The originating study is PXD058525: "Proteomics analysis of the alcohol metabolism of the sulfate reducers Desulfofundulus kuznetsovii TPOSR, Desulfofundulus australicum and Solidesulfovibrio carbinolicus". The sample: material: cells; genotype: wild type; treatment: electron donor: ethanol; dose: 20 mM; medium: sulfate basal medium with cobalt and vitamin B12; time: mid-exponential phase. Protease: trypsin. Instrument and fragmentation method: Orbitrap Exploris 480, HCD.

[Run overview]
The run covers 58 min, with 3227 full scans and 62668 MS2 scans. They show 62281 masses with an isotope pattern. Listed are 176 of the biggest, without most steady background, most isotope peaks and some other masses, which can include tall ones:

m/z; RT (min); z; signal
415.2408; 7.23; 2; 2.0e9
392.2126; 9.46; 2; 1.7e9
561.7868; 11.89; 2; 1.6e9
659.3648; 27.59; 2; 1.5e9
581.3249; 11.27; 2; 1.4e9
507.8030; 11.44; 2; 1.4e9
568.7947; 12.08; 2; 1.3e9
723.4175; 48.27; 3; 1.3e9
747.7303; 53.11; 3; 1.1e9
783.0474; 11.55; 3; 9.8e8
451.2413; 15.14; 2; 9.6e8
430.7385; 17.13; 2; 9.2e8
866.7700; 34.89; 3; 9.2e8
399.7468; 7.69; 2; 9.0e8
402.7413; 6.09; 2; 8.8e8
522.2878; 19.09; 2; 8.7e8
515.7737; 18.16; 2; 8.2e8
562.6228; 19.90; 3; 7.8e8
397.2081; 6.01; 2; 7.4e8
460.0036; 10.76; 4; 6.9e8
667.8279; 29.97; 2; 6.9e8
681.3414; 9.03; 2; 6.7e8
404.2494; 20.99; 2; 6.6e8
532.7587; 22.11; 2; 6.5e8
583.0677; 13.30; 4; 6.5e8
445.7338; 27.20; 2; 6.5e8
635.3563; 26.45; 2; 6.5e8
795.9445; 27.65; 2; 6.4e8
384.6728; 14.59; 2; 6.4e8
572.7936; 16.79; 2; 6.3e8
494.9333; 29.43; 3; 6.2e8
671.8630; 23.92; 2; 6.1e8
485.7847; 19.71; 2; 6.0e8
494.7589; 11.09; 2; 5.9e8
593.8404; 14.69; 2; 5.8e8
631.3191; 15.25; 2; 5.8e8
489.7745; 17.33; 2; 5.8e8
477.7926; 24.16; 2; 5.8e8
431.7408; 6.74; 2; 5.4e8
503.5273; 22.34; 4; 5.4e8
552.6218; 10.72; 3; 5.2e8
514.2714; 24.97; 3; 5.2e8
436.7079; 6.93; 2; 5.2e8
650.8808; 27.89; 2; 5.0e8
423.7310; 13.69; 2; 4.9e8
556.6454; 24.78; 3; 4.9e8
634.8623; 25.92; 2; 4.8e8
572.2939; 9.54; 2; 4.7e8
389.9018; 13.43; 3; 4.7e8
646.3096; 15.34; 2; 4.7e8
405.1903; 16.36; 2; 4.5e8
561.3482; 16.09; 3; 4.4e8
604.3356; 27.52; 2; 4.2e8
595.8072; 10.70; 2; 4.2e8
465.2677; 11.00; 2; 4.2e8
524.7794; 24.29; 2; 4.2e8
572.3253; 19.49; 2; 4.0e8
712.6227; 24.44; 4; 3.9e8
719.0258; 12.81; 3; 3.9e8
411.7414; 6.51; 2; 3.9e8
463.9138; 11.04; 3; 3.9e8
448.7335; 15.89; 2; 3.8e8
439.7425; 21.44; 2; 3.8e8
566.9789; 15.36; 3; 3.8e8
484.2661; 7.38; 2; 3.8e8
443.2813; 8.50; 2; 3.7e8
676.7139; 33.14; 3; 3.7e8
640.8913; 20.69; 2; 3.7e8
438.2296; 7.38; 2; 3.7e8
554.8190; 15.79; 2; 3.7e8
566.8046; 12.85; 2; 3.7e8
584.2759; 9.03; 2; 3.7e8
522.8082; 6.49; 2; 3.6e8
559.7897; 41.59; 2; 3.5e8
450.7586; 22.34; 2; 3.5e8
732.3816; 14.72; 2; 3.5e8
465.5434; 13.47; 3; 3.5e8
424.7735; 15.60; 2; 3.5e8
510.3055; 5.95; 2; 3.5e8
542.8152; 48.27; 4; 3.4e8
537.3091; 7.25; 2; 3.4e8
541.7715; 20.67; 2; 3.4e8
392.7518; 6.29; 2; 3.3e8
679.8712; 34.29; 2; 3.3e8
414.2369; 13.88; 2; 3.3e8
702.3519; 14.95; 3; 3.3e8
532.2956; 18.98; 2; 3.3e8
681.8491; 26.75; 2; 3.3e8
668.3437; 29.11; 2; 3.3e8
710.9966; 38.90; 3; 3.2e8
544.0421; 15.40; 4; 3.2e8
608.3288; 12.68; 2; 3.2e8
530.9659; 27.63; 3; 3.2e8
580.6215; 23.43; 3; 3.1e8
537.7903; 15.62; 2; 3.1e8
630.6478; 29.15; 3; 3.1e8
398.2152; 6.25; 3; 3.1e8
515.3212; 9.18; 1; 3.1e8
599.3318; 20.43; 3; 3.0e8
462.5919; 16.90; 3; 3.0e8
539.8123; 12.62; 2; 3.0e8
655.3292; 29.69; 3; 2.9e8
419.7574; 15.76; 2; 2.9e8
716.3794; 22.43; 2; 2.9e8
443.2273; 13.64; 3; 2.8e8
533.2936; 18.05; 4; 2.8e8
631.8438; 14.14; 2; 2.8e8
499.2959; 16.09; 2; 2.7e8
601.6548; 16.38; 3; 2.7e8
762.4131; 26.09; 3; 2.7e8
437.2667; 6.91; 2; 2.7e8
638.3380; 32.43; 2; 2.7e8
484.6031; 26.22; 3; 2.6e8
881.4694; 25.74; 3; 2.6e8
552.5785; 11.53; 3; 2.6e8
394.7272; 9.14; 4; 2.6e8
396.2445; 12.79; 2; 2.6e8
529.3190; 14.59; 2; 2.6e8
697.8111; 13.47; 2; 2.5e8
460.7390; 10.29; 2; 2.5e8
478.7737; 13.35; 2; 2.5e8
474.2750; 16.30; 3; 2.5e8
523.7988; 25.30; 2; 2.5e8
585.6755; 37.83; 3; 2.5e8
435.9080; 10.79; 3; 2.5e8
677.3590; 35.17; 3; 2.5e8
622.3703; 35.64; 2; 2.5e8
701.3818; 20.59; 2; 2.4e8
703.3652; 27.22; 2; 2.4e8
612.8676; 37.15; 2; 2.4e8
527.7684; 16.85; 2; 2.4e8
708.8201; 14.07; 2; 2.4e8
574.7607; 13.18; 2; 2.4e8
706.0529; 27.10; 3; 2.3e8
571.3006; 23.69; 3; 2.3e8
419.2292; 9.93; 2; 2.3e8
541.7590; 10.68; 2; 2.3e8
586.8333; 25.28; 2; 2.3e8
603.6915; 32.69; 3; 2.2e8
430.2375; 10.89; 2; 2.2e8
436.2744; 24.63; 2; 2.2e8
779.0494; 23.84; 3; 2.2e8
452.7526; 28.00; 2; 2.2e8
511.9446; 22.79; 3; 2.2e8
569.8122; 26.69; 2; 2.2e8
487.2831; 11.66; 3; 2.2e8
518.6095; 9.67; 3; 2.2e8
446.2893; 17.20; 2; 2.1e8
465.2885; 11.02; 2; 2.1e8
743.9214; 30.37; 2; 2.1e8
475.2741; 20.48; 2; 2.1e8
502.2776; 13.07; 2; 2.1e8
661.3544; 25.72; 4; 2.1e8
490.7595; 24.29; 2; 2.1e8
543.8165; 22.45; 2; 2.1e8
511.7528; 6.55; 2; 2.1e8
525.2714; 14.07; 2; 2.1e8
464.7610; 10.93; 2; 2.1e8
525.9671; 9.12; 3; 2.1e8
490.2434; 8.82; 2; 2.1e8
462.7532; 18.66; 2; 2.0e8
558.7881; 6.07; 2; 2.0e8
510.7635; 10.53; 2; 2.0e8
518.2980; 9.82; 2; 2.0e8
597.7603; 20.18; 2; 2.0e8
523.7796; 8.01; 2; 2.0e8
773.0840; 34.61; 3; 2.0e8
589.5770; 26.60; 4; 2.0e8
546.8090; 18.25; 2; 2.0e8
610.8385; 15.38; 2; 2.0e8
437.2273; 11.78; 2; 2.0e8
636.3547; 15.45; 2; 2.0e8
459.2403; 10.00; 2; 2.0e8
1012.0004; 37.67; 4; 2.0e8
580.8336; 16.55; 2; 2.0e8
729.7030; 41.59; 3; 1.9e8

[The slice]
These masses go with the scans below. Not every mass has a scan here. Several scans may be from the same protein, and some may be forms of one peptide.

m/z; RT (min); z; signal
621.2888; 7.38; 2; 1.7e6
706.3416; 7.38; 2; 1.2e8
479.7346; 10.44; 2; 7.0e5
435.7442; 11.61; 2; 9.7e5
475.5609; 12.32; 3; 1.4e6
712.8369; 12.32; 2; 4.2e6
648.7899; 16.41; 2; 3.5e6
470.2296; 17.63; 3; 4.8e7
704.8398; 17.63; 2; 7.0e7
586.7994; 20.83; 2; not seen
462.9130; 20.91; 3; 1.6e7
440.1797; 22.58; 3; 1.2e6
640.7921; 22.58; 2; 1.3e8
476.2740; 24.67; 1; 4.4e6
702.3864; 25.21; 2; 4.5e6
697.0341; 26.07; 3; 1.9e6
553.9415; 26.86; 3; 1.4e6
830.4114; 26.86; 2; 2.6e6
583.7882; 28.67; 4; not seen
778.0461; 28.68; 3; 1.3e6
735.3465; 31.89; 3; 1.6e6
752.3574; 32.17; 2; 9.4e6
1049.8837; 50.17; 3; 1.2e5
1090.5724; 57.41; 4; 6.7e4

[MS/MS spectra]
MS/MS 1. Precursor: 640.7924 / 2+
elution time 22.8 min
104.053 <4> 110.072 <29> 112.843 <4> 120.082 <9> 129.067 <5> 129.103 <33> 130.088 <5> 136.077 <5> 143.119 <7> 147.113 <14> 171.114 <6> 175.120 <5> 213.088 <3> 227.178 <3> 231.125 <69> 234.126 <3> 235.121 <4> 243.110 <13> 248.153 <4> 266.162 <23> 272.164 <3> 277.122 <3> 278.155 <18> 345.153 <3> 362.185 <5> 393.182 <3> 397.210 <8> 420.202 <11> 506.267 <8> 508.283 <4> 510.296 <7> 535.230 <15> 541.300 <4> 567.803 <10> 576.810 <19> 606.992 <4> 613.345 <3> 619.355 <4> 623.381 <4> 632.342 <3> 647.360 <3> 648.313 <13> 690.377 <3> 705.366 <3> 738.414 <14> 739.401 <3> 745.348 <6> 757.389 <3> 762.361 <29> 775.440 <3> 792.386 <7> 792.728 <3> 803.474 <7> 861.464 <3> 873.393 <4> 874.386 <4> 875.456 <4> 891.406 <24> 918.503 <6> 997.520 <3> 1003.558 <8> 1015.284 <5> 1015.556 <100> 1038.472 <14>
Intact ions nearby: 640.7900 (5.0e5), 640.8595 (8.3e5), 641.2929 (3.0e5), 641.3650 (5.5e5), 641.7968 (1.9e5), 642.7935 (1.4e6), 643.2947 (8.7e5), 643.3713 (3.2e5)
Explained peaks: 175.120 (y1 +R); 420.202 (y3 +NM); 535.230 (y4 +D); 648.313 (y5 +L); 762.361 (y6 +N); 891.406 (y7 +E); 1038.472 (y8 +F); 129.067 (b2 +AG); 243.110 (b3 +N); 873.393 (y7-H2O); 874.386 (y7-NH3); 104.053 (M immonium); 120.082 (F immonium)
Possible sequences:
- AGNFENLDNMR [99%]
Probable co-eluting peptide: KHPDLAILDMK, charge 2, m/z 640.86; its peaks: 147.113 (y1); 266.162 (b2); 278.155 (y2); 393.182 (y3); 506.267 (y4); 619.355 (y5); 803.474 (y7); 918.503 (y8); 1003.558 (b9); 1015.556 (y9)

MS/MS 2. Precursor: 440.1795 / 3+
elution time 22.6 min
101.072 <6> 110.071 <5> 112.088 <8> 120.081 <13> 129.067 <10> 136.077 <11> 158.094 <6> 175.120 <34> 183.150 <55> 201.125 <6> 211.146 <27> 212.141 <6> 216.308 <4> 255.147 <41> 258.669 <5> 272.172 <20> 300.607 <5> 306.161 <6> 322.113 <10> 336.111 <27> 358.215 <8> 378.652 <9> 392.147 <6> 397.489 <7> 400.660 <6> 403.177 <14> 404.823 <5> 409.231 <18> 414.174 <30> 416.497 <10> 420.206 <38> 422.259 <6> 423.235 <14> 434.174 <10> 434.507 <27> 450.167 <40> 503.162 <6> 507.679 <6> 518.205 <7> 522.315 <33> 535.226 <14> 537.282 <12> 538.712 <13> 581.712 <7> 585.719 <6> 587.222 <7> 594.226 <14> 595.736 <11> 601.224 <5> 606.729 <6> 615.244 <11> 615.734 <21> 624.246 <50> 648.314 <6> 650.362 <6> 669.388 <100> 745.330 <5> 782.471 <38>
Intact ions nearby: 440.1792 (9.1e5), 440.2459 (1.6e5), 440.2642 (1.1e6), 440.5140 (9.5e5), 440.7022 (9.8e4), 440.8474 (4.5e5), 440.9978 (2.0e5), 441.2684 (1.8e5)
Compared with scan 1, this peptide measures about 37.95 Da heavier. Shared peaks include that scan's b2, y1, y3, y4 and y5.
Explained peaks: 175.120 (y1 +R); 306.161 (y2 +M); 420.206 (y3 +N); 535.226 (y4 +D); 648.314 (y5 +L); 538.712 (y8 2+ +FE(+37.95)N); 595.736 (y9 2+ +N); 397.489 (y9 3+); 624.246 (y10 2+ +G); 416.497 (y10 3+); 129.067 (b2 +AG); 158.094 (y1-NH3); 403.177 (y3-NH3); 518.205 (y4-NH3); 745.330 (y6-NH3); 587.222 (y9-NH3 2+); 615.244 (y10-H2O 2+); 615.734 (y10-NH3 2+); 101.072 (a2); 434.174 (precursor-H2O 3+); 434.507 (precursor-NH3 3+); 112.088 (R-NH3 immonium); 120.081 (F immonium)
Possible sequences:
- AGNFENLDNMR with a calcium ion in place of two protons (+37.947 Da) (unlocalised) [90%]

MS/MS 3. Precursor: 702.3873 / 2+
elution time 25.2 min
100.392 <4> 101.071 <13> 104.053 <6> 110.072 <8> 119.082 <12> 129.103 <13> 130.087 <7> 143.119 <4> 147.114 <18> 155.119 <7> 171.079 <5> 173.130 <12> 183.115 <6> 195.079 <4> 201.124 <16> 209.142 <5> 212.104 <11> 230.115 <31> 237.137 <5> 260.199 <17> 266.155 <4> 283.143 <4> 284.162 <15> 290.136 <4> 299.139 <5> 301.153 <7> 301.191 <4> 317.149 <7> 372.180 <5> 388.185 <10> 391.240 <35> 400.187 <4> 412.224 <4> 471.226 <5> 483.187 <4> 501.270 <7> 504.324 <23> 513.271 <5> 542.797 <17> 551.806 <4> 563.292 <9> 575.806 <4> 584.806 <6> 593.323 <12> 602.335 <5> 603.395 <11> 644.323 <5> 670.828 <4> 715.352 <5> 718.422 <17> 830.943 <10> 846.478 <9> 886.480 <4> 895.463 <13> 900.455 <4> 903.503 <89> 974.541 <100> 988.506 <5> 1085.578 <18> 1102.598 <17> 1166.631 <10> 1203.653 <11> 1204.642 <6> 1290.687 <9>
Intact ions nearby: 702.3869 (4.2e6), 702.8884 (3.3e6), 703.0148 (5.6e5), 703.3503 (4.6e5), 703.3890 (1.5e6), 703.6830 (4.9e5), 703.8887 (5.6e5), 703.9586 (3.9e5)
Explained peaks: 147.114 (y1 +K); 260.199 (y2 +L); 391.240 (y3 +M); 504.324 (y4 +I); 603.395 (y5 +V); 718.422 (y6 +D); 846.478 (y7 +Q); 903.503 (y8 +G); 974.541 (y9 +A); 1102.598 (y10 +Q); 551.806 (y10 2+); 1203.653 (y11 +T); 602.335 (y11 2+); 1290.687 (y12 +S); 201.124 (b2 +LS); 501.270 (b5 +TQA); 900.455 (b9); 129.103 (y1-H2O); 130.087 (y1-NH3); 886.480 (y8-NH3); 1085.578 (y10-NH3); 542.797 (y10-H2O 2+); 593.323 (y11-H2O 2+); 183.115 (b2-H2O); 284.162 (b3-H2O); 412.224 (b4-H2O); 173.130 (a2); 212.104 (internal TQ-H2O); 230.115 (internal TQ); 283.143 (internal TQA-H2O); 299.139 (internal STQ-H2O); 301.153 (internal TQA); 317.149 (internal STQ); 388.185 (internal STQA); 400.187 (internal GQDV); 101.071 (Q immonium); 104.053 (M immonium)
Possible sequences:
- LSTQAGQDVIMLK [99%]

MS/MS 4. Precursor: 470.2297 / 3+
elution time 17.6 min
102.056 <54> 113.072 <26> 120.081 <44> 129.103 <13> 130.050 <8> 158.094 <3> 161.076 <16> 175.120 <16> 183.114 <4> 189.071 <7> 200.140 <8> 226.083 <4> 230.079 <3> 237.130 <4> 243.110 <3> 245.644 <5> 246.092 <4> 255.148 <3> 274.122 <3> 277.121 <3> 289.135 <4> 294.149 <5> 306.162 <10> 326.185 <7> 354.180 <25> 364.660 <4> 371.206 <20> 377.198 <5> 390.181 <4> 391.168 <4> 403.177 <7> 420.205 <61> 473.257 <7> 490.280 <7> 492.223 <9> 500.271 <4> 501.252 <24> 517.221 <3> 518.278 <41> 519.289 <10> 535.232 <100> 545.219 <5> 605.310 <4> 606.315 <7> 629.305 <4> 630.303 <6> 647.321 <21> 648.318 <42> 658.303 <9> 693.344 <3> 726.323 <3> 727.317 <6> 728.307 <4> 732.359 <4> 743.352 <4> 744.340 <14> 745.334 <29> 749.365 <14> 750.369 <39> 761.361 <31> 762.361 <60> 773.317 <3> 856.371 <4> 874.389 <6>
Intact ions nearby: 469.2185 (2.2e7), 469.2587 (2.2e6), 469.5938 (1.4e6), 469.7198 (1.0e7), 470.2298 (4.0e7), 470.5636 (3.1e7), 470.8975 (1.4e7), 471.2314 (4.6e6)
Relative to scan 1, this peptide measures about 128.10 Da heavier. Recurring here: scan 1's y1, y3, y4, y5 and y6. Shifted by that mass: that scan's b3 to 371.206 (b4 here).
Explained peaks: 175.120 (y1 +R); 306.162 (y2 +M); 420.205 (y3 +N); 535.232 (y4 +D); 648.318 (y5 +L); 762.361 (y6 +N); 200.140 (b2 +KA); 371.206 (b4 +GN); 518.278 (b5 +F); 647.321 (b6 +E); 761.361 (b7 +N); 158.094 (y1-NH3); 289.135 (y2-NH3); 403.177 (y3-NH3); 517.221 (y4-H2O); 630.303 (y5-H2O); 745.334 (y6-NH3); 183.114 (b2-NH3); 354.180 (b4-NH3); 501.252 (b5-NH3); 629.305 (b6-H2O); 743.352 (b7-H2O); 744.340 (b7-NH3); 490.280 (a5); 230.079 (internal DN); 243.110 (internal AGN); 277.121 (internal FE); 390.181 (internal AGNF); 102.056 (E immonium); 120.081 (F immonium)
Possible sequences:
- KAGNFENLDNMR [99%]
Probable co-eluting peptide: GMGSIDAMR, charge 2, m/z 469.22; its peaks: 189.071 (b2); 246.092 (b3); 377.198 (y3); 492.223 (y4); 605.310 (y5); 749.365 (y7)

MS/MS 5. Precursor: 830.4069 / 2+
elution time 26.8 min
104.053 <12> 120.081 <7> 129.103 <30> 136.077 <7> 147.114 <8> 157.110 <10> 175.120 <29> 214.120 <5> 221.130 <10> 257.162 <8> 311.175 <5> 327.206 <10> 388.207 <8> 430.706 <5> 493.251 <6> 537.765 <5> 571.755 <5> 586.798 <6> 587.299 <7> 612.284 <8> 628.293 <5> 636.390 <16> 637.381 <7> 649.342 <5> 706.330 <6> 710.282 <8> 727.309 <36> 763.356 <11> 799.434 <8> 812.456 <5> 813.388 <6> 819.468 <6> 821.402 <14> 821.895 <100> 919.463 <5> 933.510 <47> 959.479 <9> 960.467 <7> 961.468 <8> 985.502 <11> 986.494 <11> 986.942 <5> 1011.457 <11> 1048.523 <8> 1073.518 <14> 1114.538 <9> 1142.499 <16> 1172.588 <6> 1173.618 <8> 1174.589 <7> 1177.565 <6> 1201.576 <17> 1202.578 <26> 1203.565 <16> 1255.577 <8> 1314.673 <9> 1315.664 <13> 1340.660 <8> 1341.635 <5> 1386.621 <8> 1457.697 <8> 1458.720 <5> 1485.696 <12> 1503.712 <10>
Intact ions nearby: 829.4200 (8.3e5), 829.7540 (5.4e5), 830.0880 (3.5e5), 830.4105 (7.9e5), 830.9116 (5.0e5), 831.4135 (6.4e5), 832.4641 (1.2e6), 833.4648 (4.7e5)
Explained peaks: 175.120 (y1 +R); 649.342 (y5); 819.468 (y7 +GL); 933.510 (y8 +N); 1048.523 (y9 +D); 1177.565 (y10 +E); 1340.660 (y11 +Y); 1503.712 (y12 +Y); 612.284 (b4); 727.309 (b5 +D); 1011.457 (b8 +NGL); 1142.499 (b9 +M); 571.755 (b9 2+); 1255.577 (b10 +I); 628.293 (b10 2+); 1386.621 (b11 +M); 1485.696 (b12 +V); 157.110 (y1-H2O); 257.162 (y2-NH3); 388.207 (y3-NH3); 710.282 (b5-NH3); 1457.697 (a12); 821.402 (precursor-H2O 2+); 821.895 (precursor-NH3 2+); 104.053 (M immonium); 136.077 (Y immonium)
Possible sequences:
- RYYEDNGLMIMVR [99%]

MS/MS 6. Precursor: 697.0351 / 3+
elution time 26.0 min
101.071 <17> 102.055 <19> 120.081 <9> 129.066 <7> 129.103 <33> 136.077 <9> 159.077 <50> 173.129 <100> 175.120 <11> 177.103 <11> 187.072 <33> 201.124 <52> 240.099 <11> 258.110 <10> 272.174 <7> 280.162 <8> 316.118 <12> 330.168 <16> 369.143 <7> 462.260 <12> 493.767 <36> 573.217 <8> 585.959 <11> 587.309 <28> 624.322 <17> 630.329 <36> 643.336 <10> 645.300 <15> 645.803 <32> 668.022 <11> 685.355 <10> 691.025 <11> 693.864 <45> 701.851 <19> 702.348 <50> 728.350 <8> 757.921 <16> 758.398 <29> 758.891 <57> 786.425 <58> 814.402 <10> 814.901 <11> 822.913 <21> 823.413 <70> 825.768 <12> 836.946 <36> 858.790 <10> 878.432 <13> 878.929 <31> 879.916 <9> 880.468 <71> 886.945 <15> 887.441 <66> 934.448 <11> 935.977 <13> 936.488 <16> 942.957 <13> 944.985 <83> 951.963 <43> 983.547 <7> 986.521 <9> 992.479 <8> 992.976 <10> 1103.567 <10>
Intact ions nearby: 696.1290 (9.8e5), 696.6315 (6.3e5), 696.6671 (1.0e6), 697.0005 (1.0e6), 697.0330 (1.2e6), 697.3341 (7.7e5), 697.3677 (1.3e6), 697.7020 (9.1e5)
Explained peaks: 175.120 (y1 +R); 272.174 (y2 +P); 280.162 (y4 2+ +MR); 986.521 (y8); 493.767 (y8 2+); 643.336 (y11 2+ +LAD); 693.864 (y12 2+ +T); 757.921 (y13 2+ +K); 786.425 (y14 2+ +G); 836.946 (y15 2+ +T); 880.468 (y16 2+ +S); 587.309 (y16 3+); 944.985 (y17 2+ +E); 630.329 (y17 3+); 668.022 (y18 3+ +L); 201.124 (b2 +SL); 330.168 (b3 +E); 1103.567 (b11); 728.350 (y6-NH3); 935.977 (y17-H2O 2+); 685.355 (b7-H2O); 173.129 (a2); 691.025 (precursor-H2O 3+); 101.071 (Q immonium); 102.055 (E immonium)
Possible sequences:
- SLESTGKTLADLQGEMRPR [99%]

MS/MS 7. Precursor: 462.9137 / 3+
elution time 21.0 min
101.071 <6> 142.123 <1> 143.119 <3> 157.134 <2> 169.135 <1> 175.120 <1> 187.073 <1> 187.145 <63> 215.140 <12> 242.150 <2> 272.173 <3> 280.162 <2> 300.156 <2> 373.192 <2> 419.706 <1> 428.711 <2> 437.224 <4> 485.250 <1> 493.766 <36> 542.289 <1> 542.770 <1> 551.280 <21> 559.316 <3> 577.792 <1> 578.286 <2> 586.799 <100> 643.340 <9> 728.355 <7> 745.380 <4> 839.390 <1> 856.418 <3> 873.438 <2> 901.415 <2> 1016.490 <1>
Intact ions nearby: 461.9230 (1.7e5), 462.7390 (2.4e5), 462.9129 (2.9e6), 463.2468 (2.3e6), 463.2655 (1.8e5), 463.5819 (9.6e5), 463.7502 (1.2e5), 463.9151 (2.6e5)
Relative to scan 6, this peptide measures about 702.36 Da lighter. Shared peaks include that scan's y1, y2, y4 2+, y8 2+ and y11 2+.
Explained peaks: 175.120 (y1 +R); 272.173 (y2 +P); 559.316 (y4 +MR); 280.162 (y4 2+); 745.380 (y6 +GE); 373.192 (y6 2+); 873.438 (y7 +Q); 437.224 (y7 2+); 493.766 (y8 2+ +L); 551.280 (y9 2+ +D); 586.799 (y10 2+ +A); 643.340 (y11 2+ +L); 215.140 (b2 +TL); 542.289 (y4-NH3); 728.355 (y6-NH3); 856.418 (y7-NH3); 428.711 (y7-NH3 2+); 485.250 (y8-NH3 2+); 542.770 (y9-NH3 2+); 577.792 (y10-H2O 2+); 578.286 (y10-NH3 2+); 187.145 (a2); 187.073 (internal AD); 242.150 (internal LQ); 300.156 (internal LAD); 101.071 (Q immonium)
Possible sequences:
- TLADLQGEMRPR [99%]

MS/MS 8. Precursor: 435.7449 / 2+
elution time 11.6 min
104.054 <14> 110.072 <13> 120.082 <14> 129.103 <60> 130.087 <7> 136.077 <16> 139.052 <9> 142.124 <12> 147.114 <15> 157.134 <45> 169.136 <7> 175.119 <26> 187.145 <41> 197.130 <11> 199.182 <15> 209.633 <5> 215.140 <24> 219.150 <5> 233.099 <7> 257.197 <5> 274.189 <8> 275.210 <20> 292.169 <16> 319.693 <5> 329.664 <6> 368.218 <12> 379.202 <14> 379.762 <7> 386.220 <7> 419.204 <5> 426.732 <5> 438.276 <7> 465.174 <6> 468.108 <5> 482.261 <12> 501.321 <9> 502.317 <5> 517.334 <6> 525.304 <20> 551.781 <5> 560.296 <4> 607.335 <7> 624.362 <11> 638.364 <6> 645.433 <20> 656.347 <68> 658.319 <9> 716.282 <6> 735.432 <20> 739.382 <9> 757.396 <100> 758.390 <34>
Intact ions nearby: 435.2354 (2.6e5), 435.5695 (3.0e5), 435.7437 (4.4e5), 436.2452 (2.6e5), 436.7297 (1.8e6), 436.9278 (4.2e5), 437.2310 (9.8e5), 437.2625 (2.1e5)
Explained peaks: 147.114 (y1 +K); 275.210 (y2 +K); 438.276 (y3 +Y); 525.304 (y4 +S); 656.347 (y5 +M); 757.396 (y6 +T); 379.202 (y6 2+); 215.140 (b2 +IT); 129.103 (y1-H2O); 130.087 (y1-NH3); 257.197 (y2-H2O); 739.382 (y6-H2O); 197.130 (b2-H2O); 187.145 (a2); 292.169 (internal YK); 104.054 (M immonium); 136.077 (Y immonium)
Possible sequences:
- ITMSYKK [99%]

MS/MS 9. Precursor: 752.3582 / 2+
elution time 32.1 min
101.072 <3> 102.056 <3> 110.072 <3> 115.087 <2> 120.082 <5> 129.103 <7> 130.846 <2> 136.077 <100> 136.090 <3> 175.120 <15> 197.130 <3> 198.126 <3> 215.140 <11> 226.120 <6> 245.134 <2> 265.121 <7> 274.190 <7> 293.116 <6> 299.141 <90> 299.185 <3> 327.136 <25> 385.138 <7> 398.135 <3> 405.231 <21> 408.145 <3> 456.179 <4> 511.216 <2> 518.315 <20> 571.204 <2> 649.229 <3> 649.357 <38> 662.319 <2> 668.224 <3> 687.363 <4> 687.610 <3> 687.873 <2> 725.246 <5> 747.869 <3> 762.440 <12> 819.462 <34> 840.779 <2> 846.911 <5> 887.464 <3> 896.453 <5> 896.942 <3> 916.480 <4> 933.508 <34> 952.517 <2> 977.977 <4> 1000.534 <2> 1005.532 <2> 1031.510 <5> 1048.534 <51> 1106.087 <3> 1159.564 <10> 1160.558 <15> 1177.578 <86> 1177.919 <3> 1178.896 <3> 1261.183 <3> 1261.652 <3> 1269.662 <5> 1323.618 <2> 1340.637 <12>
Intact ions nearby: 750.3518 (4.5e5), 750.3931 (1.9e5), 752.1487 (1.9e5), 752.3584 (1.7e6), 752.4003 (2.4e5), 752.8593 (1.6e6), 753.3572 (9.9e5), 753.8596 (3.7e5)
Against scan 5, the neutral mass is about 156.10 Da lighter. The peaks in common include scan 5's y1, y5, y7, y8, y9, y10 and y11. Shifted by that mass: scan 5's b4 to 456.179 (b3 here), b5 to 571.204 (b4 here).
Explained peaks: 175.120 (y1 +R); 274.190 (y2 +V); 405.231 (y3 +M); 518.315 (y4 +I); 649.357 (y5 +M); 762.440 (y6 +L); 819.462 (y7 +G); 933.508 (y8 +N); 1048.534 (y9 +D); 1177.578 (y10 +E); 1340.637 (y11 +Y); 327.136 (b2 +YY); 456.179 (b3 +E); 571.204 (b4 +D); 916.480 (y8-NH3); 1031.510 (y9-NH3); 1159.564 (y10-H2O); 1160.558 (y10-NH3); 1323.618 (y11-NH3); 668.224 (b5-NH3); 725.246 (b6-NH3); 299.141 (a2); 245.134 (internal LM); 265.121 (internal YE-CO); 293.116 (internal YE); 408.145 (internal YED); 102.056 (E immonium); 136.077 (Y immonium)
Possible sequences:
- YYEDNGLMIMVR [99%]

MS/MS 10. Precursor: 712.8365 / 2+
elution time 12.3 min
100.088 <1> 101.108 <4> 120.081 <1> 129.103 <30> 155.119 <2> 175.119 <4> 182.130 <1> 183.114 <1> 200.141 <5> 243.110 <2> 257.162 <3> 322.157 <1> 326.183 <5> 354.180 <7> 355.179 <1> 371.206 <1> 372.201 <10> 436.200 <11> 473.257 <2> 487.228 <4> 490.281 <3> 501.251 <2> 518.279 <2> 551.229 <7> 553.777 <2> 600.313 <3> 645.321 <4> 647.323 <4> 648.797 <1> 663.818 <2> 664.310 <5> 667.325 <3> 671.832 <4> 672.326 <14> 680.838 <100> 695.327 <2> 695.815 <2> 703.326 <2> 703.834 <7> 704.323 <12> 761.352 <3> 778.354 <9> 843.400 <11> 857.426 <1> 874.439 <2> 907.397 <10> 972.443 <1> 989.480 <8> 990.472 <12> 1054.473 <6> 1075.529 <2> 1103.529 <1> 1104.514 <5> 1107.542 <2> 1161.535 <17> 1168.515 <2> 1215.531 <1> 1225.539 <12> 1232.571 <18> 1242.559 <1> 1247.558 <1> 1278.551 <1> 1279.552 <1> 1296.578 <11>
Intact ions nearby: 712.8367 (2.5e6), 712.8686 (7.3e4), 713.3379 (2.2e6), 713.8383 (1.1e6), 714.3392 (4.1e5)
Compared with scan 4, the neutral mass is about 15.99 Da heavier. The peaks in common include scan 4's b2, b4, b5, b6, b7 and y1. Moved by the same mass: scan 4's y2 to 322.157, y3 to 436.200, y4 to 551.229, y5 to 664.310, y6 to 778.354.
Explained peaks: 175.119 (y1 +R); 322.157 (y2 +M(+15.99)); 436.200 (y3 +N); 551.229 (y4 +D); 664.310 (y5 +L); 778.354 (y6 +N); 907.397 (y7 +E); 1054.473 (y8 +F); 1168.515 (y9 +N); 1225.539 (y10 +G); 1296.578 (y11 +A); 648.797 (y11 2+); 200.141 (b2 +KA); 257.162 (b3 +G); 371.206 (b4 +N); 518.279 (b5 +F); 647.323 (b6 +E); 761.352 (b7 +N); 874.439 (b8 +L); 989.480 (b9 +D); 1103.529 (b10 +N); 372.201 (y3-CH4SO); 487.228 (y4-CH4SO); 600.313 (y5-CH4SO); 843.400 (y7-CH4SO); 990.472 (y8-CH4SO); 1104.514 (y9-CH4SO); 1161.535 (y10-CH4SO); 1232.571 (y11-CH4SO); 1278.551 (y11-H2O); 1279.552 (y11-NH3); 182.130 (b2-H2O); 183.114 (b2-NH3); 354.180 (b4-NH3); 501.251 (b5-NH3); 857.426 (b8-NH3); 972.443 (b9-NH3); 101.108 (a1); 490.281 (a5); 1075.529 (a10); 680.838 (precursor-CH4SO 2+); 703.834 (precursor-H2O 2+); 704.323 (precursor-NH3 2+); 243.110 (internal AGN); 120.081 (F immonium)
Possible sequences:
- KAGNFENLDNM(+15.99)R [99%]

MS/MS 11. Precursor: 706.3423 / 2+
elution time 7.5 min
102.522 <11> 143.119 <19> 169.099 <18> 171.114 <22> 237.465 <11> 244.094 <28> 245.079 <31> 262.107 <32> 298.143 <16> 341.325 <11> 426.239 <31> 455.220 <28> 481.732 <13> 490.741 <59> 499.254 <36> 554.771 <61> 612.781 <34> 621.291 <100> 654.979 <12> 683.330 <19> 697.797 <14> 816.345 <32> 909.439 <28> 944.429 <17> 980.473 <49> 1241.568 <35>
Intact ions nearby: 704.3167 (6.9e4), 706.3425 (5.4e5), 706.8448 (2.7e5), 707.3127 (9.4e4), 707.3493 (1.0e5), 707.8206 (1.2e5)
Explained peaks: 262.107 (y2 +QD); 816.345 (y8); 944.429 (y9 +K); 1241.568 (y12 +PAE); 621.291 (y12 2+); 171.114 (b2 +VA); 244.094 (y2-H2O); 245.079 (y2-NH3); 612.781 (y12-NH3 2+); 143.119 (a2); 169.099 (internal AP); 298.143 (internal PAE); 426.239 (internal PAEK)
Possible sequences:
- VAPAEKPAGEEAQD [90%]

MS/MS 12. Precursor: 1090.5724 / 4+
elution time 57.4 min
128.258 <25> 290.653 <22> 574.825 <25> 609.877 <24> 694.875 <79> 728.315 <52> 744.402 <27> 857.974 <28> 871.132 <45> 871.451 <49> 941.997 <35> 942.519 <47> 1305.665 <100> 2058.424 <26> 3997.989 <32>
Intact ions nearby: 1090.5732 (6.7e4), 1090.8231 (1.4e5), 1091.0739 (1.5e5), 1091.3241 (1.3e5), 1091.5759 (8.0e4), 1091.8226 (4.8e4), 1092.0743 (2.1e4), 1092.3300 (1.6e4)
Explained peaks: none made
Possible sequences: no confident match

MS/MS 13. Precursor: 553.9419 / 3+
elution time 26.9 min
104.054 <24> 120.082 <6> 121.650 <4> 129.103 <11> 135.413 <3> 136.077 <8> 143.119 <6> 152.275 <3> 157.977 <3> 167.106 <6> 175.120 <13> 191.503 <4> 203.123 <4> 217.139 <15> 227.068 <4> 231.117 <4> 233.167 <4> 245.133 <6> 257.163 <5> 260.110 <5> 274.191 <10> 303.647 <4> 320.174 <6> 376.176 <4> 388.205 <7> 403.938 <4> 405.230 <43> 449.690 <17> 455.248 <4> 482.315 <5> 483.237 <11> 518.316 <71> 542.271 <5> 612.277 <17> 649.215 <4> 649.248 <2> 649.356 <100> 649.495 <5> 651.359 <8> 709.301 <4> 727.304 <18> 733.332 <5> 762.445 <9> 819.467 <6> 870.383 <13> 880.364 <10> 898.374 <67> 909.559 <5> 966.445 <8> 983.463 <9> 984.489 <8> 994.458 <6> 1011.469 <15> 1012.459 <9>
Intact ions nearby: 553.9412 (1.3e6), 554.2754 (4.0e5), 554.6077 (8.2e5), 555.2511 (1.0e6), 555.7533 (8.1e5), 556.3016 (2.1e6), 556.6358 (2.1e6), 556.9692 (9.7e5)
The same neutral mass as scan 5, at another charge and at about the same time. Shared peaks include scan 5's b4, b5, b8, y1, y5 and y7.
Explained peaks: 175.120 (y1 +R); 274.191 (y2 +V); 405.230 (y3 +M); 518.316 (y4 +I); 649.356 (y5 +M); 762.445 (y6 +L); 819.467 (y7 +G); 320.174 (b2 +RY); 483.237 (b3 +Y); 612.277 (b4 +E); 727.304 (b5 +D); 898.374 (b7 +NG); 449.690 (b7 2+); 1011.469 (b8 +L); 257.163 (y2-NH3); 388.205 (y3-NH3); 709.301 (b5-H2O); 880.364 (b7-H2O); 455.248 (a3); 870.383 (a7); 983.463 (a8); 203.123 (internal MV-CO); 217.139 (internal LM-CO); 231.117 (internal MV); 245.133 (internal LM); 376.176 (internal MIM); 104.054 (M immonium); 136.077 (Y immonium)
Possible sequences:
- RYYEDNGLMIMVR [99%]

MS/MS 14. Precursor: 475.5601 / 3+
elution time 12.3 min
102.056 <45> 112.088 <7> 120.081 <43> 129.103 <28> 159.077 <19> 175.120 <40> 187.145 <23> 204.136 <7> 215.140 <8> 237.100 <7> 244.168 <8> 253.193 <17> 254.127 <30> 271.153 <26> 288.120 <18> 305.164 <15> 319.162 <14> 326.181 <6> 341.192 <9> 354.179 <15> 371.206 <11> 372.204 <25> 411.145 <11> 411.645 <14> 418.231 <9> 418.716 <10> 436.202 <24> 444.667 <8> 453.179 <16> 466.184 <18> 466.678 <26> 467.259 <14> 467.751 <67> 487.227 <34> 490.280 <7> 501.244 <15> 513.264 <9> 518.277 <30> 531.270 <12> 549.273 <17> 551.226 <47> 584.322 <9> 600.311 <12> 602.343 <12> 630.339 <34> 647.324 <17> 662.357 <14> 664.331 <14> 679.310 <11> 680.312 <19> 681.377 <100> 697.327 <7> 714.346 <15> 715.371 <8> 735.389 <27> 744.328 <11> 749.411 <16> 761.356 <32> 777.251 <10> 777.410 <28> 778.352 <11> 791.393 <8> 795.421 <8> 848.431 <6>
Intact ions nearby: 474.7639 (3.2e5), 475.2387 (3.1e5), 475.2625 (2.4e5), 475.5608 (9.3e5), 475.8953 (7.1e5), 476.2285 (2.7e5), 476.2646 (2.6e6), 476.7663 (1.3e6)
The same neutral mass as scan 10, in a different charge state and at about the same time. Shared peaks include scan 10's b4, b5, b6, b7, y1, y3, y4 and y6.
Explained peaks: 175.120 (y1 +R); 436.202 (y3 +NM(+15.99)); 551.226 (y4 +D); 778.352 (y6 +NL); 371.206 (b4); 518.277 (b5 +F); 647.324 (b6 +E); 761.356 (b7 +N); 372.204 (y3-CH4SO); 487.227 (y4-CH4SO); 600.311 (y5-CH4SO); 354.179 (b4-NH3); 501.244 (b5-NH3); 744.328 (b7-NH3); 490.280 (a5); 102.056 (E immonium); 112.088 (R-NH3 immonium); 120.081 (F immonium)
Possible sequences:
- KAGNFENLDNM(+15.99)R [99%]
Probable co-eluting peptide: NRPYVFR, charge 2, m/z 476.26; its peaks: 271.153 (b2); 531.270 (b4); 584.322 (y4); 630.339 (b5); 681.377 (y5); 777.410 (b6)

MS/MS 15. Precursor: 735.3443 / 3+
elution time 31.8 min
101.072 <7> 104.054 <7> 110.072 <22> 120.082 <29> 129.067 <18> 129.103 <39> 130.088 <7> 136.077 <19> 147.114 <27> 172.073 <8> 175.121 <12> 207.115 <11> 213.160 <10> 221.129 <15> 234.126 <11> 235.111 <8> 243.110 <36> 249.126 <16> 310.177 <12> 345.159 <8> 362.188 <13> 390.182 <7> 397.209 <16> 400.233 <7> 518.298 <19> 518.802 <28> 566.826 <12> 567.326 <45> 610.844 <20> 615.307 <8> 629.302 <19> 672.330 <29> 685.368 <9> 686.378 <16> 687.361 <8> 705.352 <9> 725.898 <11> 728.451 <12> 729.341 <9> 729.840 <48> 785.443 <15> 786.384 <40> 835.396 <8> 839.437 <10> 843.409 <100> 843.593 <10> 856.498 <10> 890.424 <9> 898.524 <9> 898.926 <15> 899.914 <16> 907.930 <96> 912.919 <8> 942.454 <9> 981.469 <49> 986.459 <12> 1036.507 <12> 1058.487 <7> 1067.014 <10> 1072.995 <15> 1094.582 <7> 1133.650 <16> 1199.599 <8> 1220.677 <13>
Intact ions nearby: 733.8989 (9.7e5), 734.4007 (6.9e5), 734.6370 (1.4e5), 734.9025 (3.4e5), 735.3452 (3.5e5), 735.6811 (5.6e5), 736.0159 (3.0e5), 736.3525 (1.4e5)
Explained peaks: 147.114 (y1 +K); 310.177 (y2 +Y); 397.209 (y3 +S); 629.302 (y5 +TM); 942.454 (y8 +EAI); 615.307 (y10 2+ +MR); 672.330 (y11 2+ +N); 729.840 (y12 2+ +D); 786.384 (y13 2+ +L); 843.409 (y14 2+ +N); 907.930 (y15 2+ +E); 981.469 (y16 2+ +F); 129.067 (b2 +AG); 243.110 (b3 +N); 390.182 (b4 +F); 129.103 (y1-H2O); 130.088 (y1-NH3); 898.926 (y15-H2O 2+); 1058.487 (y18-NH3 2+); 101.072 (a2); 729.341 (precursor-H2O 3+); 172.073 (internal GN); 104.054 (M immonium); 120.082 (F immonium); 136.077 (Y immonium)
Possible sequences:
- AGNFENLDNMREAITMSYK [99%]

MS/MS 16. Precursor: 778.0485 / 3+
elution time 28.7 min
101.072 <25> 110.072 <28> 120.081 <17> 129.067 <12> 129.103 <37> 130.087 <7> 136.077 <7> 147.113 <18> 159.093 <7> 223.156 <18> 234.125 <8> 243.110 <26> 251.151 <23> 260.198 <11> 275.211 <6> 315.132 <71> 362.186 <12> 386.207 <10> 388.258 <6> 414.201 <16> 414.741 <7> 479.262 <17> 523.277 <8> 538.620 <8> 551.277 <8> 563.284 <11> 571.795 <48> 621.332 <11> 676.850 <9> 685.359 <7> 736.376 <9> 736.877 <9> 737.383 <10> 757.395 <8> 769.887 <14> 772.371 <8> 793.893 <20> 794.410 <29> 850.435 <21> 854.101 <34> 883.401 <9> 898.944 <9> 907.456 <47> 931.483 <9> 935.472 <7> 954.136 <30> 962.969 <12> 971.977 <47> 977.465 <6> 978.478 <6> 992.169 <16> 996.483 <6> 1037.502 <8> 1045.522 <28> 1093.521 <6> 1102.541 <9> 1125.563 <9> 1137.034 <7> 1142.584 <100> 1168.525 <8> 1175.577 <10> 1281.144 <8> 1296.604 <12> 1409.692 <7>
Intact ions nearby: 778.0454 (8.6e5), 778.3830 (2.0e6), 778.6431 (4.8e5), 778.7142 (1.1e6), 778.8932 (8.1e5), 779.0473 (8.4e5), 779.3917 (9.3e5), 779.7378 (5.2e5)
Compared with scan 15, this peptide measures about 128.11 Da heavier. Shared peaks include scan 15's b2, b3 and y1. Shifted by that mass, divided by the ion's charge: scan 15's y11 2+ to 736.376 (y12 2+ here), y12 2+ to 793.893 (y13 2+ here), y13 2+ to 850.435 (y14 2+ here), y14 2+ to 907.456 (y15 2+ here), y15 2+ to 971.977 (y16 2+ here).
Explained peaks: 147.113 (y1 +K); 275.211 (y2 +K); 757.395 (y6); 736.376 (y12 2+); 793.893 (y13 2+ +D); 850.435 (y14 2+ +L); 907.456 (y15 2+ +N); 971.977 (y16 2+ +E); 1045.522 (y17 2+ +F); 1102.541 (y18 2+ +N); 129.067 (b2 +AG); 243.110 (b3 +N); 1093.521 (b19 2+); 129.103 (y1-H2O); 130.087 (y1-NH3); 898.944 (y15-NH3 2+); 962.969 (y16-H2O 2+); 101.072 (a2); 772.371 (precursor-NH3 3+); 120.081 (F immonium); 136.077 (Y immonium); 736.877 (y12 2+ iso1); 737.383 (y12 2+ iso2)
Possible sequences:
- AGNFENLDNMREAITMSYKK [99%]

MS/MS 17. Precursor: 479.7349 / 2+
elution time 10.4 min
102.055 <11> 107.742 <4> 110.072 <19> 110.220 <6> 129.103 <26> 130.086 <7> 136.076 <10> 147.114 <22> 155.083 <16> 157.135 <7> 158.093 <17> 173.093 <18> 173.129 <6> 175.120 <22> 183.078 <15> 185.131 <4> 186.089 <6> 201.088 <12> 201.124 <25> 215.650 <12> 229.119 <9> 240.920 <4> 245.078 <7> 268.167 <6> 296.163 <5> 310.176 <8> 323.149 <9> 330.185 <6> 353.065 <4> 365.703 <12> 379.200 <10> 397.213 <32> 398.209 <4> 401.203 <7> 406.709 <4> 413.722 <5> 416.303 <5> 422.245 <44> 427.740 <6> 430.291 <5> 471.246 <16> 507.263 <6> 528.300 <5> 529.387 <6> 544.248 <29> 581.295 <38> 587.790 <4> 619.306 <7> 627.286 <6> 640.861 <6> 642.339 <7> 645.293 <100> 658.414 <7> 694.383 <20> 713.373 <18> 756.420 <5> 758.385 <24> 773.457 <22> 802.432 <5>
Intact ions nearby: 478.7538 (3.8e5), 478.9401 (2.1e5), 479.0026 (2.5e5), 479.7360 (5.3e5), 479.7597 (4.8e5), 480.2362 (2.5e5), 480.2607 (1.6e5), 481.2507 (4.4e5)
Against scan 15, the neutral mass is about 1245.56 Da lighter. The peaks in common include that scan's y1, y2 and y3.
Explained peaks: 147.114 (y1 +K); 310.176 (y2 +Y); 397.213 (y3 +S); 544.248 (y4 +M(+15.99)); 645.293 (y5 +T); 323.149 (y5 2+); 758.385 (y6 +I); 201.088 (b2 +EA); 129.103 (y1-H2O); 130.086 (y1-NH3); 379.200 (y3-H2O); 581.295 (y5-CH4SO); 627.286 (y5-H2O); 694.383 (y6-CH4SO); 183.078 (b2-H2O); 296.163 (b3-H2O); 102.055 (a1); 173.093 (a2); 157.135 (internal AI-CO); 185.131 (internal AI); 136.076 (Y immonium)
Possible sequences:
- EAITM(+15.99)SYK [99%]

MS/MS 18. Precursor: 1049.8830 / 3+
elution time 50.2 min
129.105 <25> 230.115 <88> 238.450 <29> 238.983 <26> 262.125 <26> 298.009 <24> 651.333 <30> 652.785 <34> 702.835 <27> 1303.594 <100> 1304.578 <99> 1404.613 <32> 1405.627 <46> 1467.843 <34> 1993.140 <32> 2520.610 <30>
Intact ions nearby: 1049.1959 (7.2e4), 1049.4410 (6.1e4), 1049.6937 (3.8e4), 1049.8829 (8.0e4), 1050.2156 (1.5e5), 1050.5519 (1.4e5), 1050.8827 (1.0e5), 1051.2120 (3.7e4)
Explained peaks: 1303.594 (y10); 1404.613 (y11 +T); 230.115 (b2 +TQ); 1405.627 (y11 iso1)
Possible sequences:
- TQIFLSAVALKEELTVTPQEMDAFFYR [60%]

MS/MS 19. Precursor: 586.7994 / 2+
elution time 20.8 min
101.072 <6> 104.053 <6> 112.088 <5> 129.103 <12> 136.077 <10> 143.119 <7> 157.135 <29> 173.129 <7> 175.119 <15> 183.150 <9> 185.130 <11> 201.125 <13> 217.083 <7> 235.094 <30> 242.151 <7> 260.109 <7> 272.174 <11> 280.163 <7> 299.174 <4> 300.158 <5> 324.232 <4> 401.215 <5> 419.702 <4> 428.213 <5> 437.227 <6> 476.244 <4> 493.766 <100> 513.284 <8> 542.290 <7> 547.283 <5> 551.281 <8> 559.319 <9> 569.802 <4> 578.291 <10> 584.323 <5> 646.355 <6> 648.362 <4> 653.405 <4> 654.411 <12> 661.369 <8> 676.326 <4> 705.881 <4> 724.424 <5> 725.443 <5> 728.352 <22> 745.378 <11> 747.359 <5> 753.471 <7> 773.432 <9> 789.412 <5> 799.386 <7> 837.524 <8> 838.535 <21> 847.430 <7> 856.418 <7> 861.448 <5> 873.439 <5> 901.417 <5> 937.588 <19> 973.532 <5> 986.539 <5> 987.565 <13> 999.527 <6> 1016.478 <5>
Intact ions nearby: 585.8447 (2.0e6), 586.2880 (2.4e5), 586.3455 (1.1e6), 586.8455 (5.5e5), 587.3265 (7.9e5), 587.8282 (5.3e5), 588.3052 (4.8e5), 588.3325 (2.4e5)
Compared with scan 7, the neutral mass is about 214.14 Da lighter. Shared peaks include scan 7's y1, y2, y4, y6, y7, y7 2+, y8 2+ and y9 2+.
Explained peaks: 175.119 (y1 +R); 272.174 (y2 +P); 559.319 (y4 +MR); 745.378 (y6 +GE); 873.439 (y7 +Q); 437.227 (y7 2+); 986.539 (y8 +L); 493.766 (y8 2+); 551.281 (y9 2+ +D); 300.158 (b3 +ADL); 428.213 (b4 +Q); 901.417 (b8); 542.290 (y4-NH3); 728.352 (y6-NH3); 856.418 (y7-NH3); 578.291 (precursor-NH3 2+); 299.174 (internal LQG); 101.072 (Q immonium); 104.053 (M immonium); 112.088 (R-NH3 immonium)
Possible sequences:
- ADLQGEMRPR [99%]

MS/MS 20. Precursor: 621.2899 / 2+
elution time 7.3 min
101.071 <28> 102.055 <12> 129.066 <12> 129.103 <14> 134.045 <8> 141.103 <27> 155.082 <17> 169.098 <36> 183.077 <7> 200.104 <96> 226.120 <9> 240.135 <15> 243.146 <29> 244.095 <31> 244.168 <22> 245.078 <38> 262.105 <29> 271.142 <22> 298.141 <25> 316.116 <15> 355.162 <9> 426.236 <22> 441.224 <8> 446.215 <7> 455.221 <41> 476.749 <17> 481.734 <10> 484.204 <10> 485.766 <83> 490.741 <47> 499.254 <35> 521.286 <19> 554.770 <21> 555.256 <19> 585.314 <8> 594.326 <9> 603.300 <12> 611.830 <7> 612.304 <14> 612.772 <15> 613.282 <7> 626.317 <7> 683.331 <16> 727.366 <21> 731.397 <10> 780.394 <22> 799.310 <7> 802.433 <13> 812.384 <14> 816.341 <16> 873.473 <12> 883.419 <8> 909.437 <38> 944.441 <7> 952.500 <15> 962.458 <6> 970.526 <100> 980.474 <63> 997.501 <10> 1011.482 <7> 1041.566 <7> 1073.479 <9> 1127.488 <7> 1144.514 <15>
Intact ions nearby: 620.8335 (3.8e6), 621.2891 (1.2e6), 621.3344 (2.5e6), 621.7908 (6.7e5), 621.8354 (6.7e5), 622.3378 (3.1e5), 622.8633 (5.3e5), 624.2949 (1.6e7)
Relative to scan 11, the neutral mass is about 170.10 Da lighter. The two peak together, so the shorter may have broken off the longer in the ion source. Shared peaks include that scan's y2, y8 and y9.
Explained peaks: 134.045 (y1 +D); 262.105 (y2 +Q); 816.341 (y8); 944.441 (y9 +K); 1073.479 (y10 +E); 1144.514 (y11 +A); 169.098 (b2 +PA); 298.141 (b3 +E); 426.236 (b4 +K); 594.326 (b6 +PA); 780.394 (b8 +GE); 909.437 (b9 +E); 455.221 (b9 2+); 980.474 (b10 +A); 490.741 (b10 2+); 554.770 (b11 2+ +Q); 244.095 (y2-H2O); 245.078 (y2-NH3); 316.116 (y3-NH3); 799.310 (y8-NH3); 1127.488 (y11-NH3); 446.215 (b9-H2O 2+); 962.458 (b10-H2O); 481.734 (b10-H2O 2+); 141.103 (a2); 612.772 (precursor-NH3 2+); 129.066 (internal AG); 200.104 (internal AQ); 226.120 (internal PAG); 355.162 (internal PAGE); 484.204 (internal PAGEE); 101.071 (Q immonium); 102.055 (E immonium)
Possible sequences:
- PAEKPAGEEAQD [99%]

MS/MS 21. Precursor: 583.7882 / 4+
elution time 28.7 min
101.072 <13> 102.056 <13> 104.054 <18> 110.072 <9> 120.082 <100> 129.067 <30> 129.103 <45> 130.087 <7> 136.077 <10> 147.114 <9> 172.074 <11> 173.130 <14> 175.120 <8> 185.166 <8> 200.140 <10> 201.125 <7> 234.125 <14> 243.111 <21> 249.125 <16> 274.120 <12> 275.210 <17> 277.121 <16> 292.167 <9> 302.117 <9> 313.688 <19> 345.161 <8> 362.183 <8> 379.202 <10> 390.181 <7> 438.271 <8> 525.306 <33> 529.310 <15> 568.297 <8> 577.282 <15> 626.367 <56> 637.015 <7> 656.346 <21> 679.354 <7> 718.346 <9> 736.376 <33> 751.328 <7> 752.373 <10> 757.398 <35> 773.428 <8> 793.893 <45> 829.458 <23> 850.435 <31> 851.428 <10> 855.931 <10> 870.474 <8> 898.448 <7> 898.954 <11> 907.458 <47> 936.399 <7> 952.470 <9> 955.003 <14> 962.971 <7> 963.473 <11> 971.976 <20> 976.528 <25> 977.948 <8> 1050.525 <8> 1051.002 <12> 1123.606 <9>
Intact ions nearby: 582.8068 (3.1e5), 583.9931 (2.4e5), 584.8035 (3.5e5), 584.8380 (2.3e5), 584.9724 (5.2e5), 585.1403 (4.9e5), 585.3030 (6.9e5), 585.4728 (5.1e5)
Same neutral mass as scan 16, at another charge and at about the same time. Recurring here: scan 16's y1, y2, y6, y12 2+, y13 2+, y14 2+, y15 2+ and y16 2+.
Explained peaks: 147.114 (y1 +K); 275.210 (y2 +K); 438.271 (y3 +Y); 525.306 (y4 +S); 656.346 (y5 +M); 757.398 (y6 +T); 379.202 (y6 2+); 870.474 (y7 +I); 679.354 (y11 2+); 736.376 (y12 2+ +N); 793.893 (y13 2+ +D); 850.435 (y14 2+ +L); 907.458 (y15 2+ +N); 971.976 (y16 2+ +E); 129.067 (b2 +AG); 243.111 (b3 +N); 390.181 (b4 +F); 129.103 (y1-H2O); 130.087 (y1-NH3); 898.448 (y15-H2O 2+); 898.954 (y15-NH3 2+); 962.971 (y16-H2O 2+); 963.473 (y16-NH3 2+); 101.072 (a2); 362.183 (a4); 172.074 (internal GN); 249.125 (internal FE-CO); 277.121 (internal FE); 292.167 (internal YK); 102.056 (E immonium); 104.054 (M immonium); 120.082 (F immonium); 136.077 (Y immonium)
Possible sequences:
- AGNFENLDNMREAITMSYKK [99%]
Probable co-eluting peptide: RPFVSLEFFPPKER, charge 3, m/z 583.66; its peaks: 175.120 (y1); 529.310 (y4); 626.367 (y5); 829.458 (b7); 976.528 (b8); 1123.606 (b9)

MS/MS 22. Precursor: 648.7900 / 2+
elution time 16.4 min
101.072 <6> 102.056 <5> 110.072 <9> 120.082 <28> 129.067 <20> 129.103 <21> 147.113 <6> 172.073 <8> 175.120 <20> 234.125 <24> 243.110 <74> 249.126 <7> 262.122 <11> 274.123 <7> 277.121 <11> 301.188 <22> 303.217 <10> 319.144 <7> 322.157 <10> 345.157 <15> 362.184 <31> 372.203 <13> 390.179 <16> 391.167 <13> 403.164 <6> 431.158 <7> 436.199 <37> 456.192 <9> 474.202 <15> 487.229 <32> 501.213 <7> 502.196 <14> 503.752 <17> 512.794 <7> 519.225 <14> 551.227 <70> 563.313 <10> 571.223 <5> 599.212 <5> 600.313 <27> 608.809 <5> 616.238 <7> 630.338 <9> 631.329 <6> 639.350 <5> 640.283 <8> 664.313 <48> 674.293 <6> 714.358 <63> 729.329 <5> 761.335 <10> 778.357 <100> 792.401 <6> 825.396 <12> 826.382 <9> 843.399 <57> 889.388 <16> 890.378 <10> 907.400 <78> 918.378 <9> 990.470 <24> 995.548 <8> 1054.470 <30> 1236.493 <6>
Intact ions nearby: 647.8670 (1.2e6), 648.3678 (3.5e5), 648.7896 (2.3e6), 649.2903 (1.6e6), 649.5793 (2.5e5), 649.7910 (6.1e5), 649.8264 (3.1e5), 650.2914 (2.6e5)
Relative to scan 1, this peptide measures about 16.00 Da heavier. The peaks in common include that scan's b2, b3 and y1. Shifted by that mass: scan 1's y3 to 436.199, y4 to 551.227, y5 to 664.313, y6 to 778.357, y7 to 907.400.
Explained peaks: 175.120 (y1 +R); 322.157 (y2 +M(+15.99)); 436.199 (y3 +N); 551.227 (y4 +D); 664.313 (y5 +L); 778.357 (y6 +N); 907.400 (y7 +E); 1054.470 (y8 +F); 129.067 (b2 +AG); 243.110 (b3 +N); 390.179 (b4 +F); 519.225 (b5 +E); 372.203 (y3-CH4SO); 487.229 (y4-CH4SO); 600.313 (y5-CH4SO); 714.358 (y6-CH4SO); 761.335 (y6-NH3); 843.399 (y7-CH4SO); 889.388 (y7-H2O); 890.378 (y7-NH3); 990.470 (y8-CH4SO); 501.213 (b5-H2O); 502.196 (b5-NH3); 616.238 (b6-NH3); 729.329 (b7-NH3); 101.072 (a2); 362.184 (a4); 640.283 (precursor-NH3 2+); 172.073 (internal GN); 234.125 (internal NF-CO); 249.126 (internal FE-CO); 262.122 (internal NF); 277.121 (internal FE); 319.144 (internal GNF); 391.167 (internal NFE); 102.056 (E immonium); 120.082 (F immonium)
Possible sequences:
- AGNFENLDNM(+15.99)R [99%]

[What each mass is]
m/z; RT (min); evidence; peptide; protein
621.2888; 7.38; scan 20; PAEKPAGEEAQD; tig
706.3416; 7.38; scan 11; VAPAEKPAGEEAQD; tig
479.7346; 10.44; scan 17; EAITM(+15.99)SYK; tig
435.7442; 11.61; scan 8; ITMSYKK; tig
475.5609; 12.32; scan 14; KAGNFENLDNM(+15.99)R; tig
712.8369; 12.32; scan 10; KAGNFENLDNM(+15.99)R; tig
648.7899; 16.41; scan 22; AGNFENLDNM(+15.99)R; tig
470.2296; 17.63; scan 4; KAGNFENLDNMR; tig
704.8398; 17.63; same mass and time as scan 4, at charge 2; KAGNFENLDNMR; tig
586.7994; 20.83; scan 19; ADLQGEMRPR; tig
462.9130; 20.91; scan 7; TLADLQGEMRPR; tig
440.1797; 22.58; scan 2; AGNFENLDNMR + a calcium ion in place of two protons (+37.947 Da) (site open); tig
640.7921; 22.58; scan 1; AGNFENLDNMR; tig
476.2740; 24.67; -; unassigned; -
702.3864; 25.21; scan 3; LSTQAGQDVIMLK; tig
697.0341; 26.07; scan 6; SLESTGKTLADLQGEMRPR; tig
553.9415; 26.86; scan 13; RYYEDNGLMIMVR; tig
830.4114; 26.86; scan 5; RYYEDNGLMIMVR; tig
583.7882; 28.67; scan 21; AGNFENLDNMREAITMSYKK; tig
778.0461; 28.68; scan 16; AGNFENLDNMREAITMSYKK; tig
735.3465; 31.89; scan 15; AGNFENLDNMREAITMSYK; tig
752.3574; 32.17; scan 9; YYEDNGLMIMVR; tig
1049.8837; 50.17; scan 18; TQIFLSAVALKEELTVTPQEMDAFFYR (uncertain); tig, if the peptide is right
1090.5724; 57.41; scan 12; unassigned; -

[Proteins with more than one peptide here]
- Scans 1, 2, 3, 4, 5, 6, 7, 8, 9, 10, 11, 13, 14, 15, 16, 17, 19, 20, 21 and 22: 14 peptides of Trigger factor (tig, A0A4P6HLQ3, Solidesulfovibrio carbinolicus). These scans cover residues 257-277, 329-347, 381-406 and 427-440 of its 440 residues. Scan 18 may belong here too.